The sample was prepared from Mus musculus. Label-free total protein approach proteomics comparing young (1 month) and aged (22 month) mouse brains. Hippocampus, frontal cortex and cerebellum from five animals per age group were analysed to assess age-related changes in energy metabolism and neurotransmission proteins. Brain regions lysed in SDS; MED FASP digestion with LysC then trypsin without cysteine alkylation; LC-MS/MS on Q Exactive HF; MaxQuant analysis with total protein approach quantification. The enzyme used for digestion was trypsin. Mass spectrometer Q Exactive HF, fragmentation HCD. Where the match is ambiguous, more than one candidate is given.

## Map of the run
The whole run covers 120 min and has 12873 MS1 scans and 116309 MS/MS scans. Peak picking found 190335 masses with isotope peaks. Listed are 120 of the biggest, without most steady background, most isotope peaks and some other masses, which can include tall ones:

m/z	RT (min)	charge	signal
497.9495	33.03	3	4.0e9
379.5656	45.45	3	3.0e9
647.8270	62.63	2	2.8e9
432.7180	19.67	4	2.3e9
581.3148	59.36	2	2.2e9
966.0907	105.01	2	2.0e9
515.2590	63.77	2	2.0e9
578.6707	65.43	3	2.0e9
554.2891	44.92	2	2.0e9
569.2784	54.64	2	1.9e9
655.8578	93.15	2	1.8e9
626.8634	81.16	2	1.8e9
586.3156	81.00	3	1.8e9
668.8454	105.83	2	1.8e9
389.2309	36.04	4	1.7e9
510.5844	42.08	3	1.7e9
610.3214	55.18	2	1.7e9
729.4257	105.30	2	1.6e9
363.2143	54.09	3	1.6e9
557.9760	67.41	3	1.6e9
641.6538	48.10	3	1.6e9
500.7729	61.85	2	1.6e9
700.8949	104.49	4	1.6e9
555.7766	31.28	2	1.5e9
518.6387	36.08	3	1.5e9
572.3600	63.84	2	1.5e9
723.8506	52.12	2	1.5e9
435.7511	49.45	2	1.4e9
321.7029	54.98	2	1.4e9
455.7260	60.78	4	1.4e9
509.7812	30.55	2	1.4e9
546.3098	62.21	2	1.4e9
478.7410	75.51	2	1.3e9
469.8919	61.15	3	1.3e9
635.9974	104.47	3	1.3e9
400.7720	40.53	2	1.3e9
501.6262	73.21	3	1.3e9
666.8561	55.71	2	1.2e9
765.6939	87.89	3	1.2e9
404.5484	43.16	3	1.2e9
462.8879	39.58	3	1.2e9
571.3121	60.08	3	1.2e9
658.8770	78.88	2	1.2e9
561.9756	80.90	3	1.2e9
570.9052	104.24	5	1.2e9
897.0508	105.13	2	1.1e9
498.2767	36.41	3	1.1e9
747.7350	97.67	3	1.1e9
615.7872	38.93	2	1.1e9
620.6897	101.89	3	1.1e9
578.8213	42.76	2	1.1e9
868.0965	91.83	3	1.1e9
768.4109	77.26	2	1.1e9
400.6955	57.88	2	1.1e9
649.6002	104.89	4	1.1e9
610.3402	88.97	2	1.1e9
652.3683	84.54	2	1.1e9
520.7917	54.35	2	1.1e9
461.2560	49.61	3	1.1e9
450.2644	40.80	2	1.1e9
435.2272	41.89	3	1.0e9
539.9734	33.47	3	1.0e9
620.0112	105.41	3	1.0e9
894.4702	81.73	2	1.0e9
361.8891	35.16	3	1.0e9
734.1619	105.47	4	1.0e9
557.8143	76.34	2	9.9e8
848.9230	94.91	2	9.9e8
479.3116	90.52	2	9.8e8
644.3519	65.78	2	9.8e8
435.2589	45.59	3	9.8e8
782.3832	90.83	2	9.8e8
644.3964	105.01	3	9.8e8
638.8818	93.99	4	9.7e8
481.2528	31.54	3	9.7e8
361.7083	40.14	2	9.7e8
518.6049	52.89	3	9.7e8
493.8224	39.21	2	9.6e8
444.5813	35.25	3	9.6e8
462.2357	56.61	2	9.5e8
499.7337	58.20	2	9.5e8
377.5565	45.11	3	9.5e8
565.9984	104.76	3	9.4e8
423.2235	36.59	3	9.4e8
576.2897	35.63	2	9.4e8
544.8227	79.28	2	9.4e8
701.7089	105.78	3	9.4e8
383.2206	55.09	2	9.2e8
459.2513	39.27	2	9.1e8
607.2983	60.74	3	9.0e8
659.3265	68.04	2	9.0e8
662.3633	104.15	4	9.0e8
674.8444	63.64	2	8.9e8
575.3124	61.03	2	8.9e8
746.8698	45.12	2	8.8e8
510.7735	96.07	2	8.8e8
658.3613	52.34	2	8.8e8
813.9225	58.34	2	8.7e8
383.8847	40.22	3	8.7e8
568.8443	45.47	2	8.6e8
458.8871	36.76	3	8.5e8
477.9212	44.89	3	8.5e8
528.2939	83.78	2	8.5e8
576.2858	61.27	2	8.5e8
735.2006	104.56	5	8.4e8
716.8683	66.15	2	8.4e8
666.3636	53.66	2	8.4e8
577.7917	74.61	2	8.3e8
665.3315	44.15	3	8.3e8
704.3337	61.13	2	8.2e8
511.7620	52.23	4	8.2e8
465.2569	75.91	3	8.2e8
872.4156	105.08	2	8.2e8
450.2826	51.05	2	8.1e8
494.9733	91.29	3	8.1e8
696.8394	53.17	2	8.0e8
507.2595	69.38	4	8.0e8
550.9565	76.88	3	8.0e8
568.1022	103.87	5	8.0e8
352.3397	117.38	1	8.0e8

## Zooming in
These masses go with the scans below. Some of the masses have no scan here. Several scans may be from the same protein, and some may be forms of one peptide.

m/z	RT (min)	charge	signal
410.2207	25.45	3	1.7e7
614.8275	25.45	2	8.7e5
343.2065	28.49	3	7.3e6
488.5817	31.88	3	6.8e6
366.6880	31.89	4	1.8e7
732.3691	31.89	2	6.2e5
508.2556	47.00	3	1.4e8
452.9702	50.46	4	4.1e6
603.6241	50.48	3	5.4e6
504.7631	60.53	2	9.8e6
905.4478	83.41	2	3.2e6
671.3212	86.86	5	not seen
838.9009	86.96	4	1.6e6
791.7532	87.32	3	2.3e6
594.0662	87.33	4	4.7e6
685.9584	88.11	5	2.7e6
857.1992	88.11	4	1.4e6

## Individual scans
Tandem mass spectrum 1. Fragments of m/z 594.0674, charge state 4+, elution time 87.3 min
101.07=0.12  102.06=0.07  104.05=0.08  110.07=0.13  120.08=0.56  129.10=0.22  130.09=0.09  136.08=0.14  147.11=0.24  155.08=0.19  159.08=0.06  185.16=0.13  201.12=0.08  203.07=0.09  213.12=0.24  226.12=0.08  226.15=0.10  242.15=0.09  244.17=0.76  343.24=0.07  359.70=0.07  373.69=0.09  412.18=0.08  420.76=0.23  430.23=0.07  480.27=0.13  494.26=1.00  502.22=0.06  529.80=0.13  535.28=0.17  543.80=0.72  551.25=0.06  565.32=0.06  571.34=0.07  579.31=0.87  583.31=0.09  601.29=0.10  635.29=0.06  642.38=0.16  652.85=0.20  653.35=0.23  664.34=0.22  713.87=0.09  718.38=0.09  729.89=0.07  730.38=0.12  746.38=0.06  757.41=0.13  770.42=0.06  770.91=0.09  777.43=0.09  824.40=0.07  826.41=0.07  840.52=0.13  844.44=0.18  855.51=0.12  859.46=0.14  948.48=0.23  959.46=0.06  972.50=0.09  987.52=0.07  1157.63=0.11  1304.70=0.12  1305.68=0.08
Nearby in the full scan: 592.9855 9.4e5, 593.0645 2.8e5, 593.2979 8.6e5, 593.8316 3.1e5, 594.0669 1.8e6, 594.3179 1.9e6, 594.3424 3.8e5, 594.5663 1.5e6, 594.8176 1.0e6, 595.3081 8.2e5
Shortlist:
  AARFHYLQVAFPGASDADLVPK 99%
Protein: ArfGAP with dual PH domains 1 (Adap1, E9PY16)
Annotated peaks:
mz,ion
494.26,b8^2
579.31,b10^2
244.17,y2
543.80,b9^2
120.08,immonium F
147.11,y1
653.35,b11^2 M+1
129.10,y1-H2O
652.85,b11^2
155.08,internal PG
844.44,y8
535.28,y11^2
642.38,y6
136.08,immonium Y
859.46,b7
110.07,immonium H
757.41,y7
101.07,immonium Q
1304.70,b11
1157.63,b10
226.15,y2-H2O
242.15,internal LQ
972.50,y10
583.31,b5
203.07,internal SD
373.69,b6^2
130.09,y1-NH3
718.38,a6
226.12,internal PGA
430.23,b7^2
987.52,b8
571.34,y5
729.89,b13^2
343.24,y3
959.46,b18^2
159.08,internal AS
746.38,b6

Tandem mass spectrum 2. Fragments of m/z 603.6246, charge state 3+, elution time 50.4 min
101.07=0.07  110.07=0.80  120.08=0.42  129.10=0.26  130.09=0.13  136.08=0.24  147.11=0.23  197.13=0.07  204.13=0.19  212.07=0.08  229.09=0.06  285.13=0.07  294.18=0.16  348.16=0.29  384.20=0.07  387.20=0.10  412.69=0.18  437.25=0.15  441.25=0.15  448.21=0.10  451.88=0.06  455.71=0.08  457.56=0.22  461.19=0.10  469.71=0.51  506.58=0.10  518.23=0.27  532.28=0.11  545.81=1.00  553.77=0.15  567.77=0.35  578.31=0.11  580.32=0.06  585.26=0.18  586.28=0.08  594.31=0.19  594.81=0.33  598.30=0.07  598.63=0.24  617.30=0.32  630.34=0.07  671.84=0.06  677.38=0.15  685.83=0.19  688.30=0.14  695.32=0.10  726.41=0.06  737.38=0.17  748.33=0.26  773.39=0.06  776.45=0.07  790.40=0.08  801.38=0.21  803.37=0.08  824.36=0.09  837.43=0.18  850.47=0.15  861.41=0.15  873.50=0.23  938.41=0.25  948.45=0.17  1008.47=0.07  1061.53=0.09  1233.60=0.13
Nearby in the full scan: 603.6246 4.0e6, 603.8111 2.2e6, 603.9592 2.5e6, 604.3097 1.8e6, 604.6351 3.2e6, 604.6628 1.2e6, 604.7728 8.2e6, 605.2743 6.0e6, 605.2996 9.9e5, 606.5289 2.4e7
Shortlist:
  DNSTRNIFIYHEDGK 99%
Protein: ArfGAP with dual PH domains 1 (Adap1, E9PY16)
Annotated peaks:
mz,ion
110.07,immonium H
120.08,immonium F
748.33,y6
129.10,y1-H2O
136.08,immonium Y
147.11,y1
801.38,b7
204.13,y2
585.26,y5
948.45,b8
861.41,y7
688.30,b6
130.09,y1-NH3
1061.53,b9
803.37,b13^2
212.07,b2-H2O
790.40,y13^2
1008.47,y8
773.39,a7

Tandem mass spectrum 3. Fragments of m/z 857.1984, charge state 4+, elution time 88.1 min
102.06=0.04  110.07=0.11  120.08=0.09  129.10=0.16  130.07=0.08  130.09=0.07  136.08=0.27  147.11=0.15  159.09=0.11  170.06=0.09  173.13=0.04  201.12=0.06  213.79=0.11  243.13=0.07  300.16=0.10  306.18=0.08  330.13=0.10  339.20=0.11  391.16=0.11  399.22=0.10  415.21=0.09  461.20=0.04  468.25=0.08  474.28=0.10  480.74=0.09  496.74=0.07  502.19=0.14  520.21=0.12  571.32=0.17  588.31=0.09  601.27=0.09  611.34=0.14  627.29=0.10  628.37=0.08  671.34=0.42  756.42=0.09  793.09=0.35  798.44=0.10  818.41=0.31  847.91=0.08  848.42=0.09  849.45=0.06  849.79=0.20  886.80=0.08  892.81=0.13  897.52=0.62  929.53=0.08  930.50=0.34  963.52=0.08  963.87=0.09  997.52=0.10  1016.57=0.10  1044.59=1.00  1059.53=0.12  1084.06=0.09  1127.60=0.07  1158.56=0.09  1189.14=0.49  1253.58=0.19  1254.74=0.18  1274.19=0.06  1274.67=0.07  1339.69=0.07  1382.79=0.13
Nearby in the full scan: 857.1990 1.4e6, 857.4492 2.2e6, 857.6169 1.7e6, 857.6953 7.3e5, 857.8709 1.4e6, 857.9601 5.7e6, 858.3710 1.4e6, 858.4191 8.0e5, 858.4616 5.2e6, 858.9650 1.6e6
Shortlist:
  ESGYTVLEGLPLSTQGHHWPHGITIVTPDRK 90%
Protein: ArfGAP with dual PH domains 1 (Adap1, E9PY16)
Annotated peaks:
mz,ion
1189.14,y21^2
793.09,y21^3
930.50,y25^3
136.08,immonium Y
849.79,y23^3
129.10,y1-H2O
147.11,y1
892.81,y24^3
520.21,b5-H2O
159.09,immonium W
110.07,immonium H
300.16,y5-NH3^2
1084.06,y19^2
963.52,y26^3
929.53,y8
130.09,y1-NH3
1274.19,y23^2
102.06,a1
Likely also present: VSSRGTPLVFPLQENA (2+, m/z 857.96): y4 461.20, b6 588.31, y6 671.34, b8 798.44, y7 818.41, b9 897.52, b10 1044.59

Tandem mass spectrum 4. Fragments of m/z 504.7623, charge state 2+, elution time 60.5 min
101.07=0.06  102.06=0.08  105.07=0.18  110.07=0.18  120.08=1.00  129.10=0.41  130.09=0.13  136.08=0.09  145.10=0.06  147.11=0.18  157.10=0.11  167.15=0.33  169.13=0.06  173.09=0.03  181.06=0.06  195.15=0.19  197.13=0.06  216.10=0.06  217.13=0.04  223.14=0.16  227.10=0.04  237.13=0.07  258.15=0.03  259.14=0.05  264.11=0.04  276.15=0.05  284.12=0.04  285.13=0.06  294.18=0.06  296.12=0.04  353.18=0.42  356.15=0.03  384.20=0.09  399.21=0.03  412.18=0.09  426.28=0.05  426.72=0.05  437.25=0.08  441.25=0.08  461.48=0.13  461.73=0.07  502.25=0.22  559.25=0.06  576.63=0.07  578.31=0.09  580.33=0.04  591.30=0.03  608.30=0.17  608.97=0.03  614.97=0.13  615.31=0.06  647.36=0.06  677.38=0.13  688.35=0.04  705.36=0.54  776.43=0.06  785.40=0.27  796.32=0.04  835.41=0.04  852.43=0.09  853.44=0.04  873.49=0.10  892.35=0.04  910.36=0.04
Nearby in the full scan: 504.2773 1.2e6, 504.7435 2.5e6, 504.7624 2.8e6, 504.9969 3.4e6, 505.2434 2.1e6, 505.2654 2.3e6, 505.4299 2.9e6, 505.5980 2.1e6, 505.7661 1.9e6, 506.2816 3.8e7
Shortlist:
  GVFPGEQFK 98%
Protein: 1-acyl-sn-glycerol-3-phosphate acyltransferase gamma (Agpat3, Q9D517)
Annotated peaks:
mz,ion
120.08,immonium F
705.36,y6
353.18,y6^2
129.10,a2
147.11,y1
608.30,y5
130.09,y1-NH3
157.10,b2
412.18,internal PGEQ
852.43,y7
102.06,immonium E
101.07,immonium Q
294.18,y2
559.25,internal PGEQF
426.72,y7^2
284.12,internal PGE

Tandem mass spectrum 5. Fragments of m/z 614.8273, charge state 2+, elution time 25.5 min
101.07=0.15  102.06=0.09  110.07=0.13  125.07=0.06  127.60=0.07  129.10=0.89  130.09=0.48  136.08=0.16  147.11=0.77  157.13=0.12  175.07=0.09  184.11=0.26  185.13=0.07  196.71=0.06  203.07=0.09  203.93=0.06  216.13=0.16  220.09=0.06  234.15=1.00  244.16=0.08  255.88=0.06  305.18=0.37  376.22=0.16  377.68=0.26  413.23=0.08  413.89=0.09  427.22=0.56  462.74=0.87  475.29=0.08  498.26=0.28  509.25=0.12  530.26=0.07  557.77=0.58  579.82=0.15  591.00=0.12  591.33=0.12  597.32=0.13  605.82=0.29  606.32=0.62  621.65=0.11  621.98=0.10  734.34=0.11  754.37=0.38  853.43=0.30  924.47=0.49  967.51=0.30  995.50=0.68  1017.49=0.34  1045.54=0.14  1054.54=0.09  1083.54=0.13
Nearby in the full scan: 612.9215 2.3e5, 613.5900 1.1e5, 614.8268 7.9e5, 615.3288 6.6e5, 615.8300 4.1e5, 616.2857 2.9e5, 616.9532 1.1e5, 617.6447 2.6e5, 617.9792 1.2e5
Shortlist:
  HRISMEVAASK 99%
Protein: 1-acyl-sn-glycerol-3-phosphate acyltransferase gamma (Agpat3, Q9D517)
Annotated peaks:
mz,ion
234.15,y2
129.10,y1-H2O
462.74,b8^2
147.11,y1
995.50,b9
606.32,p-NH3^2
427.22,b7^2
924.47,b8
130.09,y1-NH3
754.37,b6
305.18,y3
967.51,a9
853.43,b7
605.82,p-H2O^2
498.26,b9^2
377.68,b6^2
216.13,y2-H2O
376.22,y4
110.07,immonium H
102.06,immonium E
475.29,y5

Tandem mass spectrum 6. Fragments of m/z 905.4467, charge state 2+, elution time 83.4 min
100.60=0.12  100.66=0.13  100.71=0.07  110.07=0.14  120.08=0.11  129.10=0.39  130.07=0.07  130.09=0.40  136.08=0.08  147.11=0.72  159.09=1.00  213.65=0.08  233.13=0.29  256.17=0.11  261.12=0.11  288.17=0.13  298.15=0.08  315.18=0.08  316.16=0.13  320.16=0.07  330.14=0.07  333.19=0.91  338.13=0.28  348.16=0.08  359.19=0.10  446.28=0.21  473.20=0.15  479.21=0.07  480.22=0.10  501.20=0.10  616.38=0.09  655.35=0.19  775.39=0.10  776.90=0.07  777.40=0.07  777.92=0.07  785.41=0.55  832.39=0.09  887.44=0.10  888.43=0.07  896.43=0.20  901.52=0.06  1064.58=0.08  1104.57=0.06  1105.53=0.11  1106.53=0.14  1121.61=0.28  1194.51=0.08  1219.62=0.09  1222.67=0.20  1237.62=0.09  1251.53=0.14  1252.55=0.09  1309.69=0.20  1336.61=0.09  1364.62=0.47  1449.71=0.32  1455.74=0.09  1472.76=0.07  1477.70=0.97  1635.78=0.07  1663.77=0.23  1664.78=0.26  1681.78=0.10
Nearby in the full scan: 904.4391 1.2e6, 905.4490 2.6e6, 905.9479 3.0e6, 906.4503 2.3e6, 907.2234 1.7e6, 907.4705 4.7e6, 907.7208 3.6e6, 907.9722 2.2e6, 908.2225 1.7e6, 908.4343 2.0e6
Shortlist:
  [Gln->pyro-Glu]-QEPYSTGYREGLLWK 99%
Protein: ArfGAP with dual PH domains 1 (Adap1, E9PY16)
Annotated peaks:
mz,ion
159.09,immonium W
1477.70,b13
333.19,y2
147.11,y1
785.41,y13^2
1364.62,b12
130.09,y1-NH3
129.10,y1-H2O
1449.71,a13
233.13,internal PY-CO
338.13,b3
1121.61,y9
1664.78,b14 M+1
1663.77,b14
446.28,y3
1222.67,y10
1309.69,y11
896.43,p-H2O^2
655.35,y11^2
473.20,a4
1251.53,b11
316.16,y2-NH3
261.12,internal PY
501.20,b4
832.39,b14^2
616.38,y5
1336.61,a12
315.18,y2-H2O
1194.51,b10
348.16,internal PYS
136.08,immonium Y
1064.58,y8
1635.78,a14
777.40,y13-NH3^2 M+1
776.90,y13-NH3^2
1472.76,y12
330.14,internal PYS-H2O
901.52,y7

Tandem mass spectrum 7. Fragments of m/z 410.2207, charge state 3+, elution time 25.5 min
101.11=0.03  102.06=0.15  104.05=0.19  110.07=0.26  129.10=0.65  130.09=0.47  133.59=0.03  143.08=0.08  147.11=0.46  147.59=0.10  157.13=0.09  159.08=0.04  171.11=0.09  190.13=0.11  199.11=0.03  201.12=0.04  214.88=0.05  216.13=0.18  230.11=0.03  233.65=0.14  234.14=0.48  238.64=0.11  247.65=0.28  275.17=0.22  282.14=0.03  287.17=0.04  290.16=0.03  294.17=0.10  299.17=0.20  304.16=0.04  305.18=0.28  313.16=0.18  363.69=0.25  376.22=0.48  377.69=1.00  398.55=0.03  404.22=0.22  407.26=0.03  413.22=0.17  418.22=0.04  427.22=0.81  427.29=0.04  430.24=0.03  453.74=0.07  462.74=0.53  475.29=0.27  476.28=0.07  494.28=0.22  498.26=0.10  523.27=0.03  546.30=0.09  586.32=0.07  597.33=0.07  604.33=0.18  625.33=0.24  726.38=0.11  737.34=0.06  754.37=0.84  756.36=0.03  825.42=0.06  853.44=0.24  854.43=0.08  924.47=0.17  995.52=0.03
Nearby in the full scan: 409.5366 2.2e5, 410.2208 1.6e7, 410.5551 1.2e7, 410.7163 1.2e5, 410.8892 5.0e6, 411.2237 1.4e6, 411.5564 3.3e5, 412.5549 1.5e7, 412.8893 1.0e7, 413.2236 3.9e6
The same neutral mass as scan 5, in a different charge state and at about the same time. The peaks in common include scan 5's b8, b8^2, b9^2, y1, y2, y3, y4 and y5.
Shortlist:
  HRISMEVAASK 99%
Protein: 1-acyl-sn-glycerol-3-phosphate acyltransferase gamma (Agpat3, Q9D517)
Annotated peaks:
mz,ion
377.69,b6^2
754.37,b6
427.22,b7^2
129.10,y1-H2O
462.74,b8^2
376.22,y4
234.14,y2
130.09,y1-NH3
147.11,y1
305.18,y3
247.65,b4^2
475.29,y5
110.07,immonium H
853.44,b7
625.33,b5
404.22,p-H2O^3
494.28,b4
104.05,immonium M
313.16,b5^2
216.13,y2-H2O
604.33,y6
924.47,b8
102.06,immonium E
238.64,b4-H2O^2
726.38,a6
147.59,b2^2
498.26,b9^2
294.17,b2
546.30,y10^2
171.11,internal VA
143.08,internal AA
597.33,a5
453.74,b8-H2O^2
586.32,y6-H2O
737.34,b6-NH3
304.16,b5-H2O^2
287.17,y3-H2O
201.12,internal IS
159.08,internal AS
418.22,b7-H2O^2
230.11,internal AAS
407.26,b3
101.11,immonium K

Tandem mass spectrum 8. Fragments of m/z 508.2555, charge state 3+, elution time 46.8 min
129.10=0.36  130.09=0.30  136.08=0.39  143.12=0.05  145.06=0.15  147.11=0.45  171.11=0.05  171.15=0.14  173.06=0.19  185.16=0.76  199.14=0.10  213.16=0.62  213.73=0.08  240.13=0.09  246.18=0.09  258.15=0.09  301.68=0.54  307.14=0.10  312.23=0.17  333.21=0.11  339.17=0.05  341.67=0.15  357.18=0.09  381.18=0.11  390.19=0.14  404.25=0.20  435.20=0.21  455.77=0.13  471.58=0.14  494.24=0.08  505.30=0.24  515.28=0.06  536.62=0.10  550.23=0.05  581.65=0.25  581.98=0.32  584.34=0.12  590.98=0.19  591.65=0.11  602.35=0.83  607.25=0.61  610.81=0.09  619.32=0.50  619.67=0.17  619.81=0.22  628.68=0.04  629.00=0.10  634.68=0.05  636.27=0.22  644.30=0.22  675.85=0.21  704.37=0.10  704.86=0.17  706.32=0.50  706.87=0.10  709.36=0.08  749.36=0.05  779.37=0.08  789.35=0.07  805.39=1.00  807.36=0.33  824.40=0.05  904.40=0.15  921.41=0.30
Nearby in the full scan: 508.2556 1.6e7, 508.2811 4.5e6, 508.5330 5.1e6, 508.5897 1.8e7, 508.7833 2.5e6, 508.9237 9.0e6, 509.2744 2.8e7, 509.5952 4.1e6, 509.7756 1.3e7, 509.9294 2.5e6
Shortlist:
  DFWTRVQCSVPGK 40%
Protein: Patatin-like phospholipase domain-containing protein 5 (Pnpla5, Q32LZ8), if the peptide is right
Annotated peaks:
mz,ion
805.39,b6
706.32,b5
147.11,y1
129.10,y1-H2O
130.09,y1-NH3
704.37,y12^2
550.23,b4

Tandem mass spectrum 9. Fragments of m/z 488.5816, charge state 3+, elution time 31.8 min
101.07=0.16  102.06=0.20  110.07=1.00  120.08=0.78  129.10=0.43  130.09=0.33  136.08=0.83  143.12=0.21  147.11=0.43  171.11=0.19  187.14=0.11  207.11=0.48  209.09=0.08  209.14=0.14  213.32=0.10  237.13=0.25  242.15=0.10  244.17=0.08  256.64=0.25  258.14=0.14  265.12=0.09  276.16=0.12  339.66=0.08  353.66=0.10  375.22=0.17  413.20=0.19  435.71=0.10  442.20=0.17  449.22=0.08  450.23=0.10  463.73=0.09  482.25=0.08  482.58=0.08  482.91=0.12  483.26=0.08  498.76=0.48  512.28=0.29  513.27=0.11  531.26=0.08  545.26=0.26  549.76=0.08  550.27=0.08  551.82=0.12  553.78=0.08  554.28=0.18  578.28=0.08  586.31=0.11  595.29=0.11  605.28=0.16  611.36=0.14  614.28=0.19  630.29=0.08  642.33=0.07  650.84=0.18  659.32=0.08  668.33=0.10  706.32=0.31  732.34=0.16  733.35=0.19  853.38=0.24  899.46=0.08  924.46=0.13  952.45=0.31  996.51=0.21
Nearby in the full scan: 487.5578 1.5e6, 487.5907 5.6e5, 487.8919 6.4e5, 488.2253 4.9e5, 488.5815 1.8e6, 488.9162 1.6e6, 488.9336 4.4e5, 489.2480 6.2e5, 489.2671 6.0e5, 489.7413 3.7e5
Shortlist:
  YERQEFVHVEK 99%
Protein: ArfGAP with dual PH domains 1 (Adap1, E9PY16)
Annotated peaks:
mz,ion
110.07,immonium H
136.08,immonium Y
120.08,immonium F
129.10,y1-H2O
147.11,y1
130.09,y1-NH3
706.32,b5
952.45,b7
512.28,y4
545.26,b8^2
237.13,internal VH
256.64,y4^2
853.38,b6
102.06,immonium E
650.84,y10^2
375.22,y3
101.07,immonium Q
611.36,y5
258.14,y2-H2O
209.14,internal VH-CO
924.46,a7
482.91,p-NH3^3
276.16,y2
586.31,y9^2
353.66,b5^2
265.12,a2
659.32,b10^2
482.58,p-H2O^3
449.22,b3
642.33,y10-NH3^2

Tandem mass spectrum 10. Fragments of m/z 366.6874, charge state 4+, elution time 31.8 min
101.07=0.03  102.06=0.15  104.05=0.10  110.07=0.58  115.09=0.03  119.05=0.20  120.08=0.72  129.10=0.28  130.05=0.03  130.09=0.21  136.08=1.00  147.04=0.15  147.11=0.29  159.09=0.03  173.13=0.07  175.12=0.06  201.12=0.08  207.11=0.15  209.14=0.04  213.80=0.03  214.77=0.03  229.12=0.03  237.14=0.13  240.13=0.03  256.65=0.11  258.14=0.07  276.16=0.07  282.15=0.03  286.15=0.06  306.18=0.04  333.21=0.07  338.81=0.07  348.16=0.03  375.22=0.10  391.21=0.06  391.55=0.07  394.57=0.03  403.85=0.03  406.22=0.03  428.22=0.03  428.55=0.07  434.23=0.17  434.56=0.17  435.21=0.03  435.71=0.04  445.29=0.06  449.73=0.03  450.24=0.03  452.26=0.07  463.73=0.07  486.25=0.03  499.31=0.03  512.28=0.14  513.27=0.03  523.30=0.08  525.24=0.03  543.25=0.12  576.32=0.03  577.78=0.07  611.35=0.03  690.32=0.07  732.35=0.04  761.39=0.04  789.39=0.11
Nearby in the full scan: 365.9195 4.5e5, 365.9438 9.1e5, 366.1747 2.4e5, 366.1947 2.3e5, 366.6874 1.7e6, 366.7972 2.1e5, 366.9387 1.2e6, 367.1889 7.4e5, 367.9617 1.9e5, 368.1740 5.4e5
Same neutral mass as scan 9, in a different charge state and at about the same time. Recurring here: scan 9's y1, y2, y3, y4, y4^2 and y5.
Shortlist:
  YERQEFVHVEK 99%
Protein: ArfGAP with dual PH domains 1 (Adap1, E9PY16)
Annotated peaks:
mz,ion
136.08,immonium Y
120.08,immonium F
110.07,immonium H
147.11,y1
129.10,y1-H2O
130.09,y1-NH3
434.56,y10^3 M+1
434.23,y10^3
102.06,immonium E
512.28,y4
237.14,internal VH
543.25,internal ERQE
256.65,y4^2
375.22,y3
201.12,internal VE-CO
276.16,y2
258.14,y2-H2O
391.55,y9^3 M+1
391.21,y9^3
286.15,internal ER
209.14,internal VH-CO
306.18,y5^2
611.35,y5
229.12,internal VE
101.07,immonium Q

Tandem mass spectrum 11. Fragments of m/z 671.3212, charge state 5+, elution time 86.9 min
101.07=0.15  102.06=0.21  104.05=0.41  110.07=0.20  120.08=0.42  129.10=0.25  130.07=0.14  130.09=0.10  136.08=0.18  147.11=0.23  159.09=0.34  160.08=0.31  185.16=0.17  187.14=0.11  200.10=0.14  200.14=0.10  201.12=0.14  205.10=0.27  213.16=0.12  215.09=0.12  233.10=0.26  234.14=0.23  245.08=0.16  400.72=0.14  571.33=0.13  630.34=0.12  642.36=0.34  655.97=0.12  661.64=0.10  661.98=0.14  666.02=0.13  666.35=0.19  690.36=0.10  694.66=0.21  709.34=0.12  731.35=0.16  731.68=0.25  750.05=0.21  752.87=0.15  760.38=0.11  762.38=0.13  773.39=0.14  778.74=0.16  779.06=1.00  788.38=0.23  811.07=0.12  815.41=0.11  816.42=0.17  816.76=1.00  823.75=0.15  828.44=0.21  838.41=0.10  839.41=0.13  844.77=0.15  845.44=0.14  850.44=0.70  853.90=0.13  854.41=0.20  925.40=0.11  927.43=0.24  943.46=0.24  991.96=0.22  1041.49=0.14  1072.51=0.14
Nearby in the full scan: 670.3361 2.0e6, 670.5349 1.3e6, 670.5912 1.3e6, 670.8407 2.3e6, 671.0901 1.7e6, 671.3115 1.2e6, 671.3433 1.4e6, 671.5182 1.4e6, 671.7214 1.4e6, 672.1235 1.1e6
Shortlist:
  SVRLDAWDEAQVEFMASHGNEAARATFESK 90%
Protein: ArfGAP with dual PH domains 1 (Adap1, E9PY16)
Annotated peaks:
mz,ion
120.08,immonium F
104.05,immonium M
159.09,immonium W
642.36,b6
129.10,y1-H2O
943.46,b8
927.43,y17^2
147.11,y1
788.38,y15^2
234.14,y2
991.96,y18^2
828.44,b7
102.06,immonium E
694.66,y19^3
110.07,immonium H
854.41,y16^2 M+1
752.87,y14^2
101.07,immonium Q
661.98,y18^3 M+1
1041.49,y19^2
1072.51,b9
571.33,b5
853.90,y16^2
709.34,y13^2
661.64,y18^3
130.09,y1-NH3

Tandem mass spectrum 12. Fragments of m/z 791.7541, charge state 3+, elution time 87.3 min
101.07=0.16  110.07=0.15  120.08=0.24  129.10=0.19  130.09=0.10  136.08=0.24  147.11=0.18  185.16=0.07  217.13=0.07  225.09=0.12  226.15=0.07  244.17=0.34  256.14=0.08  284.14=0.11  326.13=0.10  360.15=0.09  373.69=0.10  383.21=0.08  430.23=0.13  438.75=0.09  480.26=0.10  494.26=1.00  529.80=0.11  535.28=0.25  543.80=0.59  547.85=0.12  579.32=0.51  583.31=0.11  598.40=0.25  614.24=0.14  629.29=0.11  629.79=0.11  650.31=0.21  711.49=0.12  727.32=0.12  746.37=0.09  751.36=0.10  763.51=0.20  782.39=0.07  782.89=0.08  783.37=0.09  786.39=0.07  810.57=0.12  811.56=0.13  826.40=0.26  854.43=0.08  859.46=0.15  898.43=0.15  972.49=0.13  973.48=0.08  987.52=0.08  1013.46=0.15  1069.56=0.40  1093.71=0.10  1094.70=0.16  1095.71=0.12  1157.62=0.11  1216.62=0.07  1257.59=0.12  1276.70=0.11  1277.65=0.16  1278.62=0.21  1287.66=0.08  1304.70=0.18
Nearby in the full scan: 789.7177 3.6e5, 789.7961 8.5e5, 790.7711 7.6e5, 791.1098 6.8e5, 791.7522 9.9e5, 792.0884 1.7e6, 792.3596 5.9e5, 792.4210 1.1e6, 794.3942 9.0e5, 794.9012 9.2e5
Same neutral mass as scan 1, in a different charge state and at about the same time. The peaks in common include that scan's b8^2, b9^2, b10, b10^2, b11, y1, y2 and y11^2.
Shortlist:
  AARFHYLQVAFPGASDADLVPK 90%
Protein: ArfGAP with dual PH domains 1 (Adap1, E9PY16)
Annotated peaks:
mz,ion
494.26,b8^2
543.80,b9^2
579.32,b10^2
1069.56,y11
244.17,y2
535.28,y11^2
120.08,immonium F
136.08,immonium Y
129.10,y1-H2O
1304.70,b11
147.11,y1
101.07,immonium Q
110.07,immonium H
859.46,b7
430.23,b7^2
1157.62,b10
1276.70,a11
583.31,b5
373.69,b6^2
130.09,y1-NH3
746.37,b6
987.52,b8
1287.66,y13
226.15,y2-H2O
1216.62,y12

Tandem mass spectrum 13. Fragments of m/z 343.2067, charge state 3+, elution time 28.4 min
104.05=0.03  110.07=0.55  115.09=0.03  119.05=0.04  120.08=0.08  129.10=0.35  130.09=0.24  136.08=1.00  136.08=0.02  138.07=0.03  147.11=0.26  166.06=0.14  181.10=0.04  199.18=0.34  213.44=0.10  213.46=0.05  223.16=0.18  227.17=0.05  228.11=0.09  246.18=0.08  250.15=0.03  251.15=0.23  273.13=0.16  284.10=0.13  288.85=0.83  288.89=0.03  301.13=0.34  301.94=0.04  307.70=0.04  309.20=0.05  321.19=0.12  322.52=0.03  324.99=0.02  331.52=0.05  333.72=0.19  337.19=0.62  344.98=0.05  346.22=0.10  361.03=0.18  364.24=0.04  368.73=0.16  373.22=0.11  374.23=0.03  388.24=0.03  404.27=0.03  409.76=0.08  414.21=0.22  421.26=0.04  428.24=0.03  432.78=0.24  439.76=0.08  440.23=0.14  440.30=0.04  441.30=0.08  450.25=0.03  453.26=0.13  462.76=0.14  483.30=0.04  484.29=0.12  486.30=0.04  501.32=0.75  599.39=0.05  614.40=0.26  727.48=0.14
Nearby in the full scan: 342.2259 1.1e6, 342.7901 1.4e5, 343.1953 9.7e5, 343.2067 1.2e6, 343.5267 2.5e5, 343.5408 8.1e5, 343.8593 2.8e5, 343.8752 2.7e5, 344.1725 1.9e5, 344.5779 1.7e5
Shortlist:
  YHLLPRTK 99%
Protein: 1-acyl-sn-glycerol-3-phosphate acyltransferase gamma (Agpat3, Q9D517)
Annotated peaks:
mz,ion
136.08,immonium Y
288.85,y7^3
501.32,y4
110.07,immonium H
129.10,y1-H2O
199.18,internal LL-CO
301.13,b2
147.11,y1
614.40,y5
130.09,y1-NH3
432.78,y7^2
414.21,b3
273.13,a2
727.48,y6
484.29,y4-NH3
227.17,internal LL
307.70,y5^2
364.24,y6^2
483.30,y4-H2O

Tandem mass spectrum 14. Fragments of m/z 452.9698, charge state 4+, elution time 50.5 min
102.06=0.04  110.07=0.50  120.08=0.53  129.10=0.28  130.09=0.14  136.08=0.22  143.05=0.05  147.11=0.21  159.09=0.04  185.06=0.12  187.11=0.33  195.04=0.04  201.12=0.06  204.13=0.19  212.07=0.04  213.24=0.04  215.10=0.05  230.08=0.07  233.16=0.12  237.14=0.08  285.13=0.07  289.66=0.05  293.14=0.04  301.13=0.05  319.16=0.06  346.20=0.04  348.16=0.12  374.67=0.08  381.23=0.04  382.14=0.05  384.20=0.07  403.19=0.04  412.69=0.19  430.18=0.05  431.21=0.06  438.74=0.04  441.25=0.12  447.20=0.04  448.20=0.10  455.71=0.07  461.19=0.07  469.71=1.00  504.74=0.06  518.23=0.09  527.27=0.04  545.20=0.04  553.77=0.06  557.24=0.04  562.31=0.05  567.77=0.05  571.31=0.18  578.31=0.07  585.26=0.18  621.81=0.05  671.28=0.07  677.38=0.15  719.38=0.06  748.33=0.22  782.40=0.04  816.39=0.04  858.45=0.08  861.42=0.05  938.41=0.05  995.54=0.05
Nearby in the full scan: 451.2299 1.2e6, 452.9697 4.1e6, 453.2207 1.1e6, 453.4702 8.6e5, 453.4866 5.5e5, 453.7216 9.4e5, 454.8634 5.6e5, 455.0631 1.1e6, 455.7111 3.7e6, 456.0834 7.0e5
Same neutral mass as scan 2, in a different charge state and at about the same time. Shared peaks include scan 2's y1, y2, y5, y6 and y7.
Shortlist:
  DNSTRNIFIYHEDGK 99%
Protein: ArfGAP with dual PH domains 1 (Adap1, E9PY16)
Annotated peaks:
mz,ion
120.08,immonium F
110.07,immonium H
187.11,y2-NH3
129.10,y1-H2O
748.33,y6
136.08,immonium Y
147.11,y1
204.13,y2
585.26,y5
130.09,y1-NH3
448.20,y4
374.67,y6^2
230.08,b2
671.28,b6-NH3
431.21,y7^2
504.74,y8^2
319.16,y3
861.42,y7
382.14,internal HED
301.13,internal YH
102.06,immonium E
293.14,y5^2
545.20,internal YHED
212.07,b2-H2O
557.24,b5-NH3
527.27,y13^3

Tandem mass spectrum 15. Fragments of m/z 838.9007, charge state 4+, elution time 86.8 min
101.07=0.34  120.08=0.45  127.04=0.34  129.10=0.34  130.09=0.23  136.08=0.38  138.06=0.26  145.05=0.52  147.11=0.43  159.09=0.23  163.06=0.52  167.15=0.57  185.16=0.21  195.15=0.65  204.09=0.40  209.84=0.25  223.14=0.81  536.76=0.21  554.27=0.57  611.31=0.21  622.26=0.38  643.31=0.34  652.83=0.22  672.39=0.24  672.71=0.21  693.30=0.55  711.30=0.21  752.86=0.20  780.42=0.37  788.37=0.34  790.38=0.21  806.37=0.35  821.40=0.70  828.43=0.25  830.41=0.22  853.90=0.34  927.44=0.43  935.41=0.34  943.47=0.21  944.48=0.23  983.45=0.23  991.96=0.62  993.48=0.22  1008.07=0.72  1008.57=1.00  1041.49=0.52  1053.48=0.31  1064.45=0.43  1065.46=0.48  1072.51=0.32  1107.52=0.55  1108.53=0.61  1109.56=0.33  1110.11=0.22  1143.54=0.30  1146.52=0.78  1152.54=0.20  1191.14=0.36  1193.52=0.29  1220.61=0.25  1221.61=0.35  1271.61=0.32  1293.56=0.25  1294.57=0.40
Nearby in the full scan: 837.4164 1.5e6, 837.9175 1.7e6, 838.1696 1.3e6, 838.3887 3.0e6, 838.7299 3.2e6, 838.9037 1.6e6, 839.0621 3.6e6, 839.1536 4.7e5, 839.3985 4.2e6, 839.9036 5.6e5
Same neutral mass as scan 11, at another charge and at about the same time. The peaks in common include that scan's b9, y1, y14^2, y15^2, y16^2, y17^2, y18^2 and y19^2.
Shortlist:
  SVRLDAWDEAQVEFMASHGNEAARATFESK 90%
Protein: ArfGAP with dual PH domains 1 (Adap1, E9PY16)
Annotated peaks:
mz,ion
991.96,y18^2
1041.49,y19^2
120.08,immonium F
927.44,y17^2
147.11,y1
101.07,immonium Q
129.10,y1-H2O
853.90,y16^2
788.37,y15^2
1109.56,y10
1271.61,b11
1072.51,b9
1143.54,b10
828.43,b7
944.48,b8 M+1
130.09,y1-NH3
159.09,immonium W
983.45,y18-NH3^2
536.76,b9^2
943.47,b8
611.31,y5
752.86,y14^2

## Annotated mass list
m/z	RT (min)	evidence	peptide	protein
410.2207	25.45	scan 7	HRISMEVAASK	Agpat3
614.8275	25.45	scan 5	HRISMEVAASK	Agpat3
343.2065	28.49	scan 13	YHLLPRTK	Agpat3
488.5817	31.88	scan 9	YERQEFVHVEK	Adap1
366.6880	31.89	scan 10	YERQEFVHVEK	Adap1
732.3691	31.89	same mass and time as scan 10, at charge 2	YERQEFVHVEK	Adap1
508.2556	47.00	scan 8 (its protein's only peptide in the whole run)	DFWTRVQCSVPGK (only a guess)	Pnpla5, if the peptide is right (rests on one peptide)
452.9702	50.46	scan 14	DNSTRNIFIYHEDGK	Adap1
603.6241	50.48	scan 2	DNSTRNIFIYHEDGK	Adap1
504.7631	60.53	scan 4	GVFPGEQFK	Agpat3
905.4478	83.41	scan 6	[Gln->pyro-Glu]-QEPYSTGYREGLLWK	Adap1
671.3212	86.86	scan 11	SVRLDAWDEAQVEFMASHGNEAARATFESK	Adap1
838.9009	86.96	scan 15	SVRLDAWDEAQVEFMASHGNEAARATFESK	Adap1
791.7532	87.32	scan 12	AARFHYLQVAFPGASDADLVPK	Adap1
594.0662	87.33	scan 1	AARFHYLQVAFPGASDADLVPK	Adap1
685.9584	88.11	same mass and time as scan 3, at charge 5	ESGYTVLEGLPLSTQGHHWPHGITIVTPDRK	Adap1
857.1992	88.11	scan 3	ESGYTVLEGLPLSTQGHHWPHGITIVTPDRK	Adap1

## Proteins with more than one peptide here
- Scans 1, 2, 3, 6, 9, 10, 11, 12, 14 and 15: 6 peptides of ArfGAP with dual PH domains 1 (Adap1, E9PY16). These scans cover residues 59-88, 113-138, 202-216, 227-248 and 303-333 of its 374 residues.
- Scans 4, 5, 7 and 13: 3 peptides of 1-acyl-sn-glycerol-3-phosphate acyltransferase gamma (Agpat3, Q9D517). These scans cover residues 185-195, 202-209 and 292-300 of its 376 residues.